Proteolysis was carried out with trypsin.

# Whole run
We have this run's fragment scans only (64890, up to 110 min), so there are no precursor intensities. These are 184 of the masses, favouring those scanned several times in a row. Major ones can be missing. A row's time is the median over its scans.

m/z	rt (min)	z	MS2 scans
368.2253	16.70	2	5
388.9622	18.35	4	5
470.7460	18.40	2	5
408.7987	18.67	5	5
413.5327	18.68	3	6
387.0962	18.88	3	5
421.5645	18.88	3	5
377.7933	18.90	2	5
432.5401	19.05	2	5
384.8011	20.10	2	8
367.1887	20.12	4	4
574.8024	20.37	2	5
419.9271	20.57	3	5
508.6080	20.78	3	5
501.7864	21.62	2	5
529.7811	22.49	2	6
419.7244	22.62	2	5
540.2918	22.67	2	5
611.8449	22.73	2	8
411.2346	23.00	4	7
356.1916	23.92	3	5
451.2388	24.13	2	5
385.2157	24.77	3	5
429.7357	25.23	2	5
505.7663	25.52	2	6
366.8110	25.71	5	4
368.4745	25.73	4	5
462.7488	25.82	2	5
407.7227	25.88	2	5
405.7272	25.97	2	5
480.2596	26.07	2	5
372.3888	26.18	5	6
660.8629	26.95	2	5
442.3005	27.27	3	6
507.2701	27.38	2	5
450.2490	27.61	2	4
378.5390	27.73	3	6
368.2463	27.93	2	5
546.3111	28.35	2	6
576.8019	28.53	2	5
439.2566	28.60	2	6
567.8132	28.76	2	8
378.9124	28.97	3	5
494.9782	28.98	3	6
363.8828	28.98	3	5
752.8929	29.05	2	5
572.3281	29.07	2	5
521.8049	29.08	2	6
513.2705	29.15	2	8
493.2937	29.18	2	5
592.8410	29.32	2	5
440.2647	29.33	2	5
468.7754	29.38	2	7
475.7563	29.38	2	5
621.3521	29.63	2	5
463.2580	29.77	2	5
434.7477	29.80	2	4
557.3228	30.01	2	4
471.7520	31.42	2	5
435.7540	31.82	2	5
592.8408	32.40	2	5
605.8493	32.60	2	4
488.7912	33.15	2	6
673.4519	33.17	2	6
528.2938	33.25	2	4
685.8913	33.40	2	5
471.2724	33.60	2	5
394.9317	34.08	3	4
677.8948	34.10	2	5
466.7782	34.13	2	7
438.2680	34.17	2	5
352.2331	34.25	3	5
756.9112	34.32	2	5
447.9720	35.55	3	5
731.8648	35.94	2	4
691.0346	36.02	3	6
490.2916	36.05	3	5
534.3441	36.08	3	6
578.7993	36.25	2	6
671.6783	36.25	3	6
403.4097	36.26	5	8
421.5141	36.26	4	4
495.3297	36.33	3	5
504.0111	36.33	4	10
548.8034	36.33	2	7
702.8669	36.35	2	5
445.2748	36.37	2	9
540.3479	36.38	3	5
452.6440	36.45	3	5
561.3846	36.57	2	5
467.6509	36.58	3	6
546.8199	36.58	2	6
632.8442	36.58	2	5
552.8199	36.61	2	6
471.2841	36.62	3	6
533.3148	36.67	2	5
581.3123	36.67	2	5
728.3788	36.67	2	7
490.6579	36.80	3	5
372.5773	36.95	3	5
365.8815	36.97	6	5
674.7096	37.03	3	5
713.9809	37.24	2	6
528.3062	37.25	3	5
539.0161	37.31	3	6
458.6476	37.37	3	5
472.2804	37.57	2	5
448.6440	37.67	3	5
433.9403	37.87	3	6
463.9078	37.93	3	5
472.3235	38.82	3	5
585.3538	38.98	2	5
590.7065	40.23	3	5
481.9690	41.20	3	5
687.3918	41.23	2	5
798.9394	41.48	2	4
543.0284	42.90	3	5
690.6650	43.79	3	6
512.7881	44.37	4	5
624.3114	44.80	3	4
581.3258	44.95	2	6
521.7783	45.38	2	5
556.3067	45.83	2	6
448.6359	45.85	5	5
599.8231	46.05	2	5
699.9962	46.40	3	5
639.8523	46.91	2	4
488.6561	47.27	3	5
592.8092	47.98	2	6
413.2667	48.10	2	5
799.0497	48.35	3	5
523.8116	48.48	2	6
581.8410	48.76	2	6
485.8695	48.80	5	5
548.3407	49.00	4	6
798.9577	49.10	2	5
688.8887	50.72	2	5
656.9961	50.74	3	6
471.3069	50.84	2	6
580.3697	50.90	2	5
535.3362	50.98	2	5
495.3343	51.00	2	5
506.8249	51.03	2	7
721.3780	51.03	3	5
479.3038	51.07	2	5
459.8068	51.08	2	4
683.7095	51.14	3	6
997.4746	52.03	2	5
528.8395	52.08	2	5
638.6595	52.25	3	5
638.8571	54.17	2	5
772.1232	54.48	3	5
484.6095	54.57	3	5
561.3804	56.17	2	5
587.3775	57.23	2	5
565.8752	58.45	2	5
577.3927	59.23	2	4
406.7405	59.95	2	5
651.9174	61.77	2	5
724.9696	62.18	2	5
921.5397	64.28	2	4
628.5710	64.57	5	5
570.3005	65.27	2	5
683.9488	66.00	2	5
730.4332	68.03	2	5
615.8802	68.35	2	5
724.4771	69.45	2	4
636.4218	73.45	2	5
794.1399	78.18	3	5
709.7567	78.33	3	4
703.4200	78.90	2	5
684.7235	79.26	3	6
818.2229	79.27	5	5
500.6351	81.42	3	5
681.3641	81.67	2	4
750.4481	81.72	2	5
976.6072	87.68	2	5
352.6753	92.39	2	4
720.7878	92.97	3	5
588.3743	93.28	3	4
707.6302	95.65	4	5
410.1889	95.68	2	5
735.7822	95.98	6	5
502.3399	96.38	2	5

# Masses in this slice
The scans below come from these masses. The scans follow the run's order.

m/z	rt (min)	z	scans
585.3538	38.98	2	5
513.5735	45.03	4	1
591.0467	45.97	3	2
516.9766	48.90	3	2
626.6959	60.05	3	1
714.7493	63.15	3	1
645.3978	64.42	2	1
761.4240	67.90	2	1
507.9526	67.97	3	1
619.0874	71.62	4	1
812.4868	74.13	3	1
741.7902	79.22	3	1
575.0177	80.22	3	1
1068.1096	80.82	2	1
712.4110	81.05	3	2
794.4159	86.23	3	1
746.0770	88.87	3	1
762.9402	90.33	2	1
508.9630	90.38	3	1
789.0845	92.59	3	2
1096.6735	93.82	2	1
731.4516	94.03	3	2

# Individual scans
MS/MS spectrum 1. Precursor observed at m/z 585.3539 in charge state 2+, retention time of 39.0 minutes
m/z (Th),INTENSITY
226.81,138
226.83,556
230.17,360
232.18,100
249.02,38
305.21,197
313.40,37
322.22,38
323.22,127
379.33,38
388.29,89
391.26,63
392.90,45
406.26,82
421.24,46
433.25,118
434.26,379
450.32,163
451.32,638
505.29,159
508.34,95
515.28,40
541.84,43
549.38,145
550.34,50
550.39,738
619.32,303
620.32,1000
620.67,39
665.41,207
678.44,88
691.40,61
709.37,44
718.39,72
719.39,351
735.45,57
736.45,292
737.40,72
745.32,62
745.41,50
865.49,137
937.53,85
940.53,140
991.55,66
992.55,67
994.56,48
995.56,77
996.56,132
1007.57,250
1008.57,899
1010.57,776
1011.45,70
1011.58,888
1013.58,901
Sequence: not identified

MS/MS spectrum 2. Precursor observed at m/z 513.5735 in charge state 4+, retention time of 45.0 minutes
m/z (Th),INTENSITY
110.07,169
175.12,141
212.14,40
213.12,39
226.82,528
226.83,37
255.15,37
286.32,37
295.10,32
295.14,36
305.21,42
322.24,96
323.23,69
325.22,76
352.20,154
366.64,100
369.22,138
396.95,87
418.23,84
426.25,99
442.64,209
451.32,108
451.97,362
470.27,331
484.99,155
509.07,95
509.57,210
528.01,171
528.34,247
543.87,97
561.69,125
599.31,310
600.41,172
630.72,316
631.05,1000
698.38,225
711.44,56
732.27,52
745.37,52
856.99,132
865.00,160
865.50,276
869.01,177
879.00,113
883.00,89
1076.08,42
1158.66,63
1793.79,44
Sequence: (+304.21)-K(+304.21)RPLLHVETPPR, high
What each peak is:
imm H	110.07
y1	175.12
y2-NH3	255.15
tag ion	305.21
y3-NH3	352.20
y3	369.22
y7(2+)	418.23
b6(3+)	451.97
y4	470.27
b7(3+)	484.99
precursor-H2O(4+)	509.07
b8(3+)	528.01
b8(3+) M+1	528.34
b4-NH3(2+)	543.87
b9(3+)	561.69
y5	599.31
b5-NH3(2+)	600.41
y6	698.38
y10	1158.66

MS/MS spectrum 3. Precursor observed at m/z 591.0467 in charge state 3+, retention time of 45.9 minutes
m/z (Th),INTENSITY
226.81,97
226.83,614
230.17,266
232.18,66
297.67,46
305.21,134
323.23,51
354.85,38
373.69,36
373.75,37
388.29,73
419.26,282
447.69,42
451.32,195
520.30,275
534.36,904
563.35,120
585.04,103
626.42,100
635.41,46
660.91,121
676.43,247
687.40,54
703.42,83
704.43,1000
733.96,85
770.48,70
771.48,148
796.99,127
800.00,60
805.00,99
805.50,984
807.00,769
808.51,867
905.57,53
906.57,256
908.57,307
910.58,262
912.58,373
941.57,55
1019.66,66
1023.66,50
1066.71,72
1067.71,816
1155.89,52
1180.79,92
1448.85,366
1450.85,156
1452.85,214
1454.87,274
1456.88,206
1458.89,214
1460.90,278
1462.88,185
Sequence: (+304.21)-NTAIPSK(+304.21)K(+304.21), medium
What each peak is:
tag ion	305.21
b1	419.26
y1	451.32
b2	520.30
y4(2+)	534.36
a3	563.35
precursor-H2O(3+)	585.04
y6(2+)	626.42
b7(2+)	660.91
a4	676.43
b4-NH3	687.40
b4	704.43
y4	1067.71
y5	1180.79

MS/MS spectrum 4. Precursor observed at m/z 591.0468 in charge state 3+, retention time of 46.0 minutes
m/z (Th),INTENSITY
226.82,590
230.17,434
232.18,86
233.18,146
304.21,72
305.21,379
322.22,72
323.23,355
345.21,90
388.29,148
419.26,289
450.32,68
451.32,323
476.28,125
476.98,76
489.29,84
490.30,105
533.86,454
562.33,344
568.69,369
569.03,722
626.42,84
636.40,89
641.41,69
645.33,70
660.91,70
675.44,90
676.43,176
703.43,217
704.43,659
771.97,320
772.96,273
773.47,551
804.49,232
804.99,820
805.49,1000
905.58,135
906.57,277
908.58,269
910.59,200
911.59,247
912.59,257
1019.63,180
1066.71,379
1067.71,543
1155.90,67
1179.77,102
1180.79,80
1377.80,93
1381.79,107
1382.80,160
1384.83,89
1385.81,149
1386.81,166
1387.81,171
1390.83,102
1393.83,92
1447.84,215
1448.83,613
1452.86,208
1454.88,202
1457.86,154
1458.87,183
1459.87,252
Sequence: (+304.21)-NTAIPSK(+304.21)K(+304.21), medium
What each peak is:
tag ion	305.21
b1	419.26
y1	451.32
y6(2+)	626.42
b7(2+)	660.91
a4	676.43
b4	704.43
y4	1067.71
y5	1180.79

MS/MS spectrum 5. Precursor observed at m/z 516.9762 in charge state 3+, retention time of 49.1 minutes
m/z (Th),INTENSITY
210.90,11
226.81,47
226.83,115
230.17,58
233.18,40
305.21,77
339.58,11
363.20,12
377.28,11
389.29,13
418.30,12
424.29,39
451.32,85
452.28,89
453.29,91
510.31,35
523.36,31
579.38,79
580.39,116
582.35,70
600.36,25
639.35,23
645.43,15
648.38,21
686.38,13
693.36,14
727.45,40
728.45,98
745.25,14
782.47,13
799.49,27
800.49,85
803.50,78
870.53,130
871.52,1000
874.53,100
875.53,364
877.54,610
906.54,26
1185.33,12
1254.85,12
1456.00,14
Sequence: not identified

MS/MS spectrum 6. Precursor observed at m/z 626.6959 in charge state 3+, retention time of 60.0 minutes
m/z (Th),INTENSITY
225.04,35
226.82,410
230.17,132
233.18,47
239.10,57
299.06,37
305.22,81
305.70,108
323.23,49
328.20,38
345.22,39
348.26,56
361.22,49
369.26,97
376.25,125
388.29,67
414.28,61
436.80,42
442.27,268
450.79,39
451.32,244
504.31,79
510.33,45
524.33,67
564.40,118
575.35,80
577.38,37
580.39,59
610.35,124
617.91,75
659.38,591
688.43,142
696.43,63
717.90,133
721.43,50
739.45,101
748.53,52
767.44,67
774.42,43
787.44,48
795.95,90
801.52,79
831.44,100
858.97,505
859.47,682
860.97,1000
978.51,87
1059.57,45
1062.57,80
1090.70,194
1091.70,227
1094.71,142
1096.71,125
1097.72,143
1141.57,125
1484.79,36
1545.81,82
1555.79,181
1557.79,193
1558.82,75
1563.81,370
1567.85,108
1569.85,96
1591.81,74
Sequence: (+304.21)-K(+304.21)YFGDGTGVGLR, high
What each peak is:
tag ion	305.22
y3-NH3	328.20
y3	345.22
b1(2+)	369.26
b2-NH3(2+)	442.27
b2(2+)	450.79
b3(2+)	524.33
b5(2+)	610.35
y7	659.38
b8(2+)	717.90
b9(2+)	767.44
y8	774.42
b10-NH3(2+)	787.44
b10(2+)	795.95
y9	831.44
y10	978.51
y11	1141.57

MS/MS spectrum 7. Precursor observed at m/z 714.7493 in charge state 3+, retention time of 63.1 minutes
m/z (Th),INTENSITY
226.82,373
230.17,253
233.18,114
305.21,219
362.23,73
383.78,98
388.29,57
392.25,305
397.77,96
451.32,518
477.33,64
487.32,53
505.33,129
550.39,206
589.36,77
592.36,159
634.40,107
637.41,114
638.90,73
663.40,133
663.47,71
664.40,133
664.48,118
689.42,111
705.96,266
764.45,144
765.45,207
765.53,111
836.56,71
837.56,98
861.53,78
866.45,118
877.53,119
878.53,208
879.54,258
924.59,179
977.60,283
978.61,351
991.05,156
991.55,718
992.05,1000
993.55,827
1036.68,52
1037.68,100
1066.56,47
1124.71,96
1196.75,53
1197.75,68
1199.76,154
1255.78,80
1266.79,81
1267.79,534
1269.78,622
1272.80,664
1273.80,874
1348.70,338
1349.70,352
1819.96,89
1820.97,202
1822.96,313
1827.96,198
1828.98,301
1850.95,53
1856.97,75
Sequence: (+304.21)-GK(+304.21)PGQTVTWYQLR, fairly high
What each peak is:
tag ion	305.21
b1	362.23
b2(2+)	397.77
b6(2+)	589.36
b7(2+)	638.90
b8(2+)	689.42
y6	866.45
y8	1066.56
y11	1348.70
y11 M+1	1349.70
Likely also present: (+304.21)-SISATLVK(+304.21), charge 2, m/z 713.96; its peaks: y1 451.32, b2 505.33, y2 550.39, b3 592.36, b4 663.40, y3 663.47, b5 764.45, b6 877.53

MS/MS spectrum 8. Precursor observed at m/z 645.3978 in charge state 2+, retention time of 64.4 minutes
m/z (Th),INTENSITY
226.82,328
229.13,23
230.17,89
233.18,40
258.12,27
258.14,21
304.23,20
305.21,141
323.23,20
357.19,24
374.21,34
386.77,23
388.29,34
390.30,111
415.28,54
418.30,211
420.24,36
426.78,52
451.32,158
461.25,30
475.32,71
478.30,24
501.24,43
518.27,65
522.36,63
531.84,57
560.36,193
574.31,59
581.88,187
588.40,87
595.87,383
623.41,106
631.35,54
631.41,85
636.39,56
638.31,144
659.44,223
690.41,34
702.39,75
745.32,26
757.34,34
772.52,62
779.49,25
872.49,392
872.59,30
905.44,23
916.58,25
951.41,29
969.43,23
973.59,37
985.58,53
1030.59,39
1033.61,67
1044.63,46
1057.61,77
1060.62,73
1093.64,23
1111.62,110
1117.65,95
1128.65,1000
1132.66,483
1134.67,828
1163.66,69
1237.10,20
Sequence: (+304.21)-IGLALGSGAAR, high
What each peak is:
y2-NH3	229.13
int. LGS	258.14
tag ion	305.21
y4-NH3	357.19
y4	374.21
a1	390.30
b1	418.30
y5	461.25
b2	475.32
y6-NH3	501.24
y6	518.27
b3	588.40
y7	631.35
precursor-H2O(2+)	636.39
b4	659.44
y8	702.39
b5	772.52
y10	872.49
b7	916.58
b8	973.59
b9	1044.63

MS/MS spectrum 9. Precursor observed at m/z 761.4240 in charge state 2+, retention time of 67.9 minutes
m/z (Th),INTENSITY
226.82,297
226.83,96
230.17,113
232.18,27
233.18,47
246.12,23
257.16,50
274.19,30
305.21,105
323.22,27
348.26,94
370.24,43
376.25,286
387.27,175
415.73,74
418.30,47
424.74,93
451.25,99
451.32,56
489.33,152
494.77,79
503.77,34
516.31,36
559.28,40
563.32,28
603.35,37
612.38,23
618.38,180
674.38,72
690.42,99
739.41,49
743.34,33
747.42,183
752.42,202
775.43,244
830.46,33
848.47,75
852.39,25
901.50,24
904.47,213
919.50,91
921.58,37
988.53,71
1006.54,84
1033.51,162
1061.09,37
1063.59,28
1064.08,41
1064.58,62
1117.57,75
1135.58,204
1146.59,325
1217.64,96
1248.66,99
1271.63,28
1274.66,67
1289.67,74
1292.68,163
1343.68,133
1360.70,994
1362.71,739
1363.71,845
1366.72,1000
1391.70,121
Sequence: (+304.21)-ALEETASEIVR, high
What each peak is:
y2-NH3	257.16
y2	274.19
tag ion	305.21
a1	348.26
y3-NH3	370.24
b1	376.25
y3	387.27
b2	489.33
y4	516.31
y5	603.35
b3	618.38
y6	674.38
b4	747.42
precursor-H2O(2+)	752.42
y7	775.43
b5-H2O	830.46
b5	848.47
y8	904.47
b6	919.50
b7-H2O	988.53
b7	1006.54
y9	1033.51
b8-H2O	1117.57
b8	1135.58
y10	1146.59
b9	1248.66

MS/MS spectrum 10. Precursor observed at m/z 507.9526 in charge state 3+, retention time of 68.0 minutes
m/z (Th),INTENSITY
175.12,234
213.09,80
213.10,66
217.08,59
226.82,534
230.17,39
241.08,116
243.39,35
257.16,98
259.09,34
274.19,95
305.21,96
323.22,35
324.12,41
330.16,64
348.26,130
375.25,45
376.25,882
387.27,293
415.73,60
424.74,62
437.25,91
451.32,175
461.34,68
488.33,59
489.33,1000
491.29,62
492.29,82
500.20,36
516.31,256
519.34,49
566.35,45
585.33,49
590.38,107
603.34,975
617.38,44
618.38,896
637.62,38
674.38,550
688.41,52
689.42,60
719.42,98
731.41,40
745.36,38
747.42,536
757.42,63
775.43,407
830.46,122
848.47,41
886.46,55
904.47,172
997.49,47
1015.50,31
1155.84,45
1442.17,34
The same neutral mass as scan 9, at another charge and at about the same time. Shared peaks include scan 9's b5, y2, y3, y4, y5, y6, y7 and y8.
Sequence: (+304.21)-ALEETASEIVR, high
What each peak is:
y1	175.12
int. SE	217.08
int. EE-H2O	241.08
y2-NH3	257.16
int. EE	259.09
y2	274.19
tag ion	305.21
int. SEI	330.16
a1	348.26
b1	376.25
y3	387.27
a2	461.34
b2	489.33
y4	516.31
y5-H2O	585.33
a3	590.38
y5	603.34
b3	618.38
y6	674.38
a4	719.42
b4	747.42
y7-H2O	757.42
y7	775.43
b5-H2O	830.46
b5	848.47
y8-H2O	886.46
y8	904.47
y9-H2O	1015.50

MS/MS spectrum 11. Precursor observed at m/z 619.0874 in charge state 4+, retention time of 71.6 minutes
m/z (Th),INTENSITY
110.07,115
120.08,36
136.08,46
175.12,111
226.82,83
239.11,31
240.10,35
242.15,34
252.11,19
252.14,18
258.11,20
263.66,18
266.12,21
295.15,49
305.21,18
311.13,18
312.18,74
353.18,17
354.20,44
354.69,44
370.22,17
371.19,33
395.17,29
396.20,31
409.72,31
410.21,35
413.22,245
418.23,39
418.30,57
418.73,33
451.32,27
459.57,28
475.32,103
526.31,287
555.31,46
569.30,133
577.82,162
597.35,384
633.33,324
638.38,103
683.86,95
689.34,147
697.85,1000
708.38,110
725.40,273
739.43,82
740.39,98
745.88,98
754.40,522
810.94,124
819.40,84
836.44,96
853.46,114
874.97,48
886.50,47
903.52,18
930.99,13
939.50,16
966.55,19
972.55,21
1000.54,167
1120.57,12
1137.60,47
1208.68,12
Sequence: (+304.21)-LGYTFNHQELLQQALTHR, high
What each peak is:
imm H	110.07
imm F	120.08
imm Y	136.08
y1	175.12
int. TH	239.11
int. QE-H2O	240.10
int. LQ	242.15
int. NH	252.11
int. QE	258.11
y4(2+)	263.66
int. HQ	266.12
y2-NH3	295.15
tag ion	305.21
y2	312.18
int. QEL-H2O	353.18
y6-H2O(2+)	354.20
y6-NH3(2+)	354.69
int. QEL	371.19
int. HQE	395.17
y3-NH3	396.20
y3	413.22
y7-H2O(2+)	418.23
b1	418.30
y7-NH3(2+)	418.73
b2	475.32
y4	526.31
b7(2+)	569.30
y5	597.35
b8(2+)	633.33
b3	638.38
b9-NH3(2+)	689.34
b9(2+)	697.85
y6-NH3	708.38
y6	725.40
b4	739.43
b10-NH3(2+)	745.88
b10(2+)	754.40
b11(2+)	810.94
y7-NH3	836.44
y7	853.46
b12(2+)	874.97
b5	886.50
y8	966.55
a6	972.55
b6	1000.54
b7-NH3	1120.57
b7	1137.60
y10	1208.68

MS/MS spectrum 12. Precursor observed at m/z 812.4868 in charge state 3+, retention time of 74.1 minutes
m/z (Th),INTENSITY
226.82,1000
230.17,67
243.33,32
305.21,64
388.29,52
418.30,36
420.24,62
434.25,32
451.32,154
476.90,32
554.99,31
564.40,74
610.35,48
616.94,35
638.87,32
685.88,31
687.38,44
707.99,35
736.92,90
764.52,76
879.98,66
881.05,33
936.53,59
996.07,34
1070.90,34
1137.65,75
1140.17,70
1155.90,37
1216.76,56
Sequence: (+304.21)-DGFYK(+304.21)GPVAQSILK(+304.21), high
What each peak is:
tag ion	305.21
b1	420.24
y1	451.32
y2	564.40
b5(2+)	610.35
b6(2+)	638.87
b7(2+)	687.38
b8(2+)	736.92
y4	764.52
b11(2+)	879.98
b12(2+)	936.53
y9	1216.76

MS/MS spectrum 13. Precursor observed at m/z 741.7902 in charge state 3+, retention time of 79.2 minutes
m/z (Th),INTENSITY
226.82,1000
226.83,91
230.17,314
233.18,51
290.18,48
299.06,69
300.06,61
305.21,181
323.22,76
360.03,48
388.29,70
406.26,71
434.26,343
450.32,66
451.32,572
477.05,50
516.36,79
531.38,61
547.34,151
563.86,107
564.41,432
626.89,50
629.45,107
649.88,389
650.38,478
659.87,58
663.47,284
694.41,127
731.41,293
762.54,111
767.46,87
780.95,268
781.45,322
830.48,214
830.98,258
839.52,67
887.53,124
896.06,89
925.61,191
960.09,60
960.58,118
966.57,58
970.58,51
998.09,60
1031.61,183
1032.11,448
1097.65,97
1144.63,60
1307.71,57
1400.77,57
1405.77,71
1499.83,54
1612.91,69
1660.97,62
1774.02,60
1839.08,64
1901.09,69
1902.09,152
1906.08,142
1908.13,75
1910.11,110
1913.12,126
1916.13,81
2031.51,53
Sequence: (+304.21)-ELFK(+304.21)GDYVVLK(+304.21), high
What each peak is:
tag ion	305.21
a1	406.26
b1	434.26
y1	451.32
b2	547.34
b4(2+)	563.86
y2	564.41
b6(2+)	649.88
b6(2+) M+1	650.38
y3	663.47
b3	694.41
b7(2+)	731.41
y4	762.54
b8(2+)	780.95
b8(2+) M+1	781.45
b9(2+)	830.48
b9(2+) M+1	830.98
y5	925.61
y7	1097.65

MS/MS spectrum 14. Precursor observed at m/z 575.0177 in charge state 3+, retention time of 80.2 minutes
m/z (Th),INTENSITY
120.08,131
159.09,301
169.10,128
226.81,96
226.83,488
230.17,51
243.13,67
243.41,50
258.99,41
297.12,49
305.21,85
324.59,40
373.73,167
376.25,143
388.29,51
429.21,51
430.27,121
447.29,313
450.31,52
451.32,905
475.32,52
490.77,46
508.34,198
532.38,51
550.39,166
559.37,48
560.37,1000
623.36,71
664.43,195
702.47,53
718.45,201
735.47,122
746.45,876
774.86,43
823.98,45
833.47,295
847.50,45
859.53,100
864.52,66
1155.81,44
Sequence: (+304.21)-AAIWIEANVK(+304.21), high
What each peak is:
imm W	159.09
int. IE	243.13
tag ion	305.21
b1	376.25
int. WIE	429.21
b2	447.29
y1	451.32
a3	532.38
y2	550.39
b3	560.37
y3	664.43
y4-NH3	718.45
y4	735.47
b4	746.45
b5	859.53
y5	864.52

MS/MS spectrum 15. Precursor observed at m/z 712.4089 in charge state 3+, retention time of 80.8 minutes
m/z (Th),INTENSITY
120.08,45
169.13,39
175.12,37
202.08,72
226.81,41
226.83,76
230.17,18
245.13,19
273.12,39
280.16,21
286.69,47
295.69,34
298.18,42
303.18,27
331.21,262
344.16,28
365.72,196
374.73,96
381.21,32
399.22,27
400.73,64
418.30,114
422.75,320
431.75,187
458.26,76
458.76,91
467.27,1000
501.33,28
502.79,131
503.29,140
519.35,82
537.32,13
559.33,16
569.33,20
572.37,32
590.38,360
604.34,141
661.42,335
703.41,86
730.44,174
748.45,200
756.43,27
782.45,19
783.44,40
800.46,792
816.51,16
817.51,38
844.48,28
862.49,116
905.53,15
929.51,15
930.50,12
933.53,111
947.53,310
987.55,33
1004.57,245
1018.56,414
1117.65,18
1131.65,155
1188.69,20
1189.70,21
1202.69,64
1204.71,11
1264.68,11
Sequence: (+304.21)-LTAASNAAIAFPVTTVAGR, high
What each peak is:
imm F	120.08
y1	175.12
int. SN	202.08
int. FP	245.13
int. ASN	273.12
int. PVT-H2O	280.16
int. PVT	298.18
y3	303.18
int. AASN	344.16
int. PVTT	399.22
y8(2+)	400.73
b1	418.30
b2-H2O	501.33
y5	503.29
b2	519.35
int. PVTTVA	569.33
b3-H2O	572.37
b3	590.38
y6	604.34
b4	661.42
y7	703.41
b5-H2O	730.44
b5	748.45
y8-H2O	782.45
y8-NH3	783.44
y8	800.46
b6-H2O	844.48
b6	862.49
a7	905.53
y9-H2O	929.51
y9-NH3	930.50
b7	933.53
y9	947.53
b8-NH3	987.55
b8	1004.57
y10	1018.56
b9	1117.65
y11	1131.65
b10	1188.69
y12	1202.69

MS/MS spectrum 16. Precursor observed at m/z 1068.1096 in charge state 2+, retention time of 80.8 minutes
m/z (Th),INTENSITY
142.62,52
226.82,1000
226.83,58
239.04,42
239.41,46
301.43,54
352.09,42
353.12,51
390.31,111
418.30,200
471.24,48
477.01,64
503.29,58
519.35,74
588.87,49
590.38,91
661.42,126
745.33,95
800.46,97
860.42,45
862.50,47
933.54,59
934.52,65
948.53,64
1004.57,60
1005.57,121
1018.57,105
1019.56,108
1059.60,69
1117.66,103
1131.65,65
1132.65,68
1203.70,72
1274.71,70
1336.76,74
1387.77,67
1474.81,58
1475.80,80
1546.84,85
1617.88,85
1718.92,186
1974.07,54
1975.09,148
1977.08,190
Same neutral mass as scan 15, in a different charge state and at about the same time. Shared peaks include that scan's b6, b7, b8, b9, y5, y8, y10 and y11.
Sequence: (+304.21)-LTAASNAAIAFPVTTVAGR, high
What each peak is:
a1	390.31
b1	418.30
y5	503.29
b2	519.35
b3	590.38
b4	661.42
y8	800.46
b6	862.50
b7	933.54
b8	1004.57
y10	1018.57
precursor-NH3(2+)	1059.60
b9	1117.66
y11	1131.65
y11 M+1	1132.65
y14	1387.77
y15	1474.81
y15 M+1	1475.80

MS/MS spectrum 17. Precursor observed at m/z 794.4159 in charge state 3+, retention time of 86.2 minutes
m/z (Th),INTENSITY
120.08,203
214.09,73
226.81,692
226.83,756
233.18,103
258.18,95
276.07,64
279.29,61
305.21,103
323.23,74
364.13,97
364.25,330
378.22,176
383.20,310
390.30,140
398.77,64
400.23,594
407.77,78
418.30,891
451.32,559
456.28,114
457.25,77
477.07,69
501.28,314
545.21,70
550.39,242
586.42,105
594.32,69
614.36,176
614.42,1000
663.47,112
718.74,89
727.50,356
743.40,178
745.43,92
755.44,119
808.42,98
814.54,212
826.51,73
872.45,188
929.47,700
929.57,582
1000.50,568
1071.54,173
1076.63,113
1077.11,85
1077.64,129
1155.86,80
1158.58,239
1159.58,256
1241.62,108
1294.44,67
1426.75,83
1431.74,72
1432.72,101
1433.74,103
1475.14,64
Sequence: (+304.21)-LPVLSDFM(+15.99)SAAGEEITPGAR, high
What each peak is:
imm F	120.08
tag ion	305.21
y4-NH3	383.20
a1	390.30
y4	400.23
b1	418.30
y5	501.28
a3	586.42
y6	614.36
b3	614.42
b4	727.50
y7	743.40
b5	814.54
y8	872.45
y9	929.47
b6	929.57
y10	1000.50
y11	1071.54
b7	1076.63
b7 M+1	1077.64
y12	1158.58
y12 M+1	1159.58

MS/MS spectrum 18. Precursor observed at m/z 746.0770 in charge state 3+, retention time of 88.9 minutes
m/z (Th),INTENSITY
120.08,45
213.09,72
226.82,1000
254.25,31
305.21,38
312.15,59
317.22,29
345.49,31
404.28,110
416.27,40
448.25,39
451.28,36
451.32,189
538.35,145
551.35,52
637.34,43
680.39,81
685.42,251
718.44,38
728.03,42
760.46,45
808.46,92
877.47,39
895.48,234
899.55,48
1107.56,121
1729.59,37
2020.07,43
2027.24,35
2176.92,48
Sequence: (+304.21)-VFEQSPDVMTLFSK(+304.21), high
What each peak is:
imm F	120.08
int. PD	213.09
tag ion	305.21
int. PDV	312.15
b1	404.28
y1	451.32
y2	538.35
b2	551.35
b3	680.39
y3	685.42
b4	808.46
b5-H2O	877.47
b5	895.48
y5	899.55
b7	1107.56

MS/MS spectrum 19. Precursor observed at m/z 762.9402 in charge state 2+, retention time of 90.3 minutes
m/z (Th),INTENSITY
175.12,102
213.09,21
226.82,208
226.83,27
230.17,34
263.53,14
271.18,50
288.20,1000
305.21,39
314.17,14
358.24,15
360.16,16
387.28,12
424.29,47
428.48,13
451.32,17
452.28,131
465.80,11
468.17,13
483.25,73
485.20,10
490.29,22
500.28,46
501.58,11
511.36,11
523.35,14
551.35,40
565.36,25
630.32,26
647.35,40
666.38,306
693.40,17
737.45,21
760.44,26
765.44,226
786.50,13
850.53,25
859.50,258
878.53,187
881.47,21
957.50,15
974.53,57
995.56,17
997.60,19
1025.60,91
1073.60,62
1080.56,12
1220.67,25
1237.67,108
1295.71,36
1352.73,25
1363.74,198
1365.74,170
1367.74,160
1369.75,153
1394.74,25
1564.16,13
Sequence: (+304.21)-FVDVIFPDIR, high
What each peak is:
y1	175.12
int. PD	213.09
y2-NH3	271.18
y2	288.20
tag ion	305.21
int. VDV	314.17
int. FPD	360.16
a1	424.29
b1	452.28
y4-NH3	483.25
y4	500.28
a2	523.35
b2	551.35
y5-NH3	630.32
y5	647.35
b3	666.38
a4	737.45
y6	760.44
b4	765.44
a5	850.53
y7	859.50
b5	878.53
y8-NH3	957.50
y8	974.53
a6	997.60
b6	1025.60
y9	1073.60
b8	1237.67

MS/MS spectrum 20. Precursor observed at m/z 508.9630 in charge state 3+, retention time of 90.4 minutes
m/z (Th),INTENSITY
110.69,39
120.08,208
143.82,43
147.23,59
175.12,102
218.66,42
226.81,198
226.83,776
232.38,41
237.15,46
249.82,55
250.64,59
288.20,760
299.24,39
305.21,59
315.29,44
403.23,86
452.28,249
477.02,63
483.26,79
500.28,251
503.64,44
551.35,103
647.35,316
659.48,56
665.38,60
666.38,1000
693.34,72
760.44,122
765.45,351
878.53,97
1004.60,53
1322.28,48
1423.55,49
Same neutral mass as scan 19, at another charge and at about the same time. Shared peaks include scan 19's b3, b4, b5, y1, y2, y4, y5 and y6.
Sequence: (+304.21)-FVDVIFPDIR, high
What each peak is:
imm F	120.08
y1	175.12
y4(2+)	250.64
y2	288.20
tag ion	305.21
y3	403.23
b1	452.28
y4-NH3	483.26
y4	500.28
b2	551.35
y5	647.35
b3	666.38
y6	760.44
b4	765.45
b5	878.53

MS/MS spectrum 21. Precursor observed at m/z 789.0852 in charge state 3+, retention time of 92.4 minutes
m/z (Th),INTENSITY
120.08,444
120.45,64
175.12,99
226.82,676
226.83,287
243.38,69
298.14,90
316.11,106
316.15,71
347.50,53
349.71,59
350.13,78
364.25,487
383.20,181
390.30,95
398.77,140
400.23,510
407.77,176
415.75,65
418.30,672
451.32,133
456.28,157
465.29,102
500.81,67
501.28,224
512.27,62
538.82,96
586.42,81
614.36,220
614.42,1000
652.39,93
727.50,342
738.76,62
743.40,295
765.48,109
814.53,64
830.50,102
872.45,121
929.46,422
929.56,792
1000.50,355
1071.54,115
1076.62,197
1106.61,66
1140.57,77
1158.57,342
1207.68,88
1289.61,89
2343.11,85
Against scan 17, the neutral mass is about 15.99 Da lighter. Shared peaks include scan 17's y5, y6, y7, y8, y9, y10, y11 and y12.
Sequence: (+304.21)-LPVLSDFMSAAGEEITPGAR, high
What each peak is:
imm F	120.08
y1	175.12
int. LSD-H2O	298.14
int. GEE	316.11
int. LSD	316.15
int. SDF	350.13
y4-NH3	383.20
a1	390.30
y4	400.23
b1	418.30
y5	501.28
int. PVLSD	512.27
a3	586.42
y6	614.36
b3	614.42
b4	727.50
y7	743.40
b5	814.53
y8	872.45
y9	929.46
b6	929.56
y10	1000.50
y11	1071.54
b7	1076.62
y12-H2O	1140.57
y12	1158.57
y13	1289.61

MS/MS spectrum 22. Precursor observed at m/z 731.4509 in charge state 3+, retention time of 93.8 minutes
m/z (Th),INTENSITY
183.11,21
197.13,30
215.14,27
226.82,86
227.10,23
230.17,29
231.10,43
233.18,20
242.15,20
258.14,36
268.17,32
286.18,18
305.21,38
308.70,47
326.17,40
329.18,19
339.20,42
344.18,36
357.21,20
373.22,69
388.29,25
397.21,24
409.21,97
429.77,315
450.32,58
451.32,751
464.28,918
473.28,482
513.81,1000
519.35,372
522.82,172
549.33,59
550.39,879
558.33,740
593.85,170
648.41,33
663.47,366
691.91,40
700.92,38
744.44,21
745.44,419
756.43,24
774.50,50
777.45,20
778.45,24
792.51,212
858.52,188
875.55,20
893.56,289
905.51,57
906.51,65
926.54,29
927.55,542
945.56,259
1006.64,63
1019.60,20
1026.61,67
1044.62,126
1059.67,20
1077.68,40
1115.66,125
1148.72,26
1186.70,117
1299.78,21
Sequence: (+304.21)-TLPELSVAALTEIVK(+304.21), high
What each peak is:
int. LT-H2O	197.13
int. LT	215.14
int. PE	227.10
int. TE	231.10
int. VAA	242.15
int. SVA	258.14
int. ALT-H2O	268.17
int. ALT	286.18
tag ion	305.21
int. LTE-H2O	326.17
int. SVAA	329.18
int. LTE	344.18
int. AALT	357.21
y1	451.32
b2	519.35
y2	550.39
y3	663.47
b4	745.44
y4-H2O	774.50
y4	792.51
b5	858.52
y5-H2O	875.55
y5	893.56
b6-H2O	927.55
b6	945.56
y6	1006.64
b7-H2O	1026.61
b7	1044.62
y7-H2O	1059.67
y7	1077.68
b8	1115.66
y8	1148.72
b9	1186.70
b10	1299.78

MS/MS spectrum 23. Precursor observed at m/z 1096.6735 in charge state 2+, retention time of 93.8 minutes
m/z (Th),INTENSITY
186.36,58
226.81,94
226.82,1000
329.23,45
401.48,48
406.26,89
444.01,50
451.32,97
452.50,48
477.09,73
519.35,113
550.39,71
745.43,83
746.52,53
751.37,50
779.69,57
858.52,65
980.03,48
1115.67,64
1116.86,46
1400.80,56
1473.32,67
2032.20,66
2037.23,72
Same neutral mass as scan 22, at another charge and at about the same time. The peaks in common include scan 22's b2, b4, b5, b8, y1 and y2.
Sequence: (+304.21)-TLPELSVAALTEIVK(+304.21), high
What each peak is:
b1	406.26
y1	451.32
b2	519.35
y2	550.39
b4	745.43
b5	858.52
b8	1115.67

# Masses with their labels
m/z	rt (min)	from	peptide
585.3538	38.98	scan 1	not assigned
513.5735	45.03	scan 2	(+304.21)-K(+304.21)RPLLHVETPPR
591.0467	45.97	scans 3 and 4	(+304.21)-NTAIPSK(+304.21)K(+304.21) (uncertain)
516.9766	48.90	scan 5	not assigned
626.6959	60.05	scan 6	(+304.21)-K(+304.21)YFGDGTGVGLR
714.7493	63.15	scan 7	(+304.21)-GK(+304.21)PGQTVTWYQLR
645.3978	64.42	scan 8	(+304.21)-IGLALGSGAAR
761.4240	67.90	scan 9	(+304.21)-ALEETASEIVR
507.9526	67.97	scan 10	(+304.21)-ALEETASEIVR
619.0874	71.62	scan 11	(+304.21)-LGYTFNHQELLQQALTHR
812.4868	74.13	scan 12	(+304.21)-DGFYK(+304.21)GPVAQSILK(+304.21)
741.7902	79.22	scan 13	(+304.21)-ELFK(+304.21)GDYVVLK(+304.21)
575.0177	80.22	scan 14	(+304.21)-AAIWIEANVK(+304.21)
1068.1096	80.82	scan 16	(+304.21)-LTAASNAAIAFPVTTVAGR
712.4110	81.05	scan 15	(+304.21)-LTAASNAAIAFPVTTVAGR
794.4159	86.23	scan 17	(+304.21)-LPVLSDFM(+15.99)SAAGEEITPGAR
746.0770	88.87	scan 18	(+304.21)-VFEQSPDVMTLFSK(+304.21)
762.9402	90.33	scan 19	(+304.21)-FVDVIFPDIR
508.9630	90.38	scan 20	(+304.21)-FVDVIFPDIR
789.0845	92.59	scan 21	(+304.21)-LPVLSDFMSAAGEEITPGAR
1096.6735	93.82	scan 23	(+304.21)-TLPELSVAALTEIVK(+304.21)
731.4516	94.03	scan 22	(+304.21)-TLPELSVAALTEIVK(+304.21)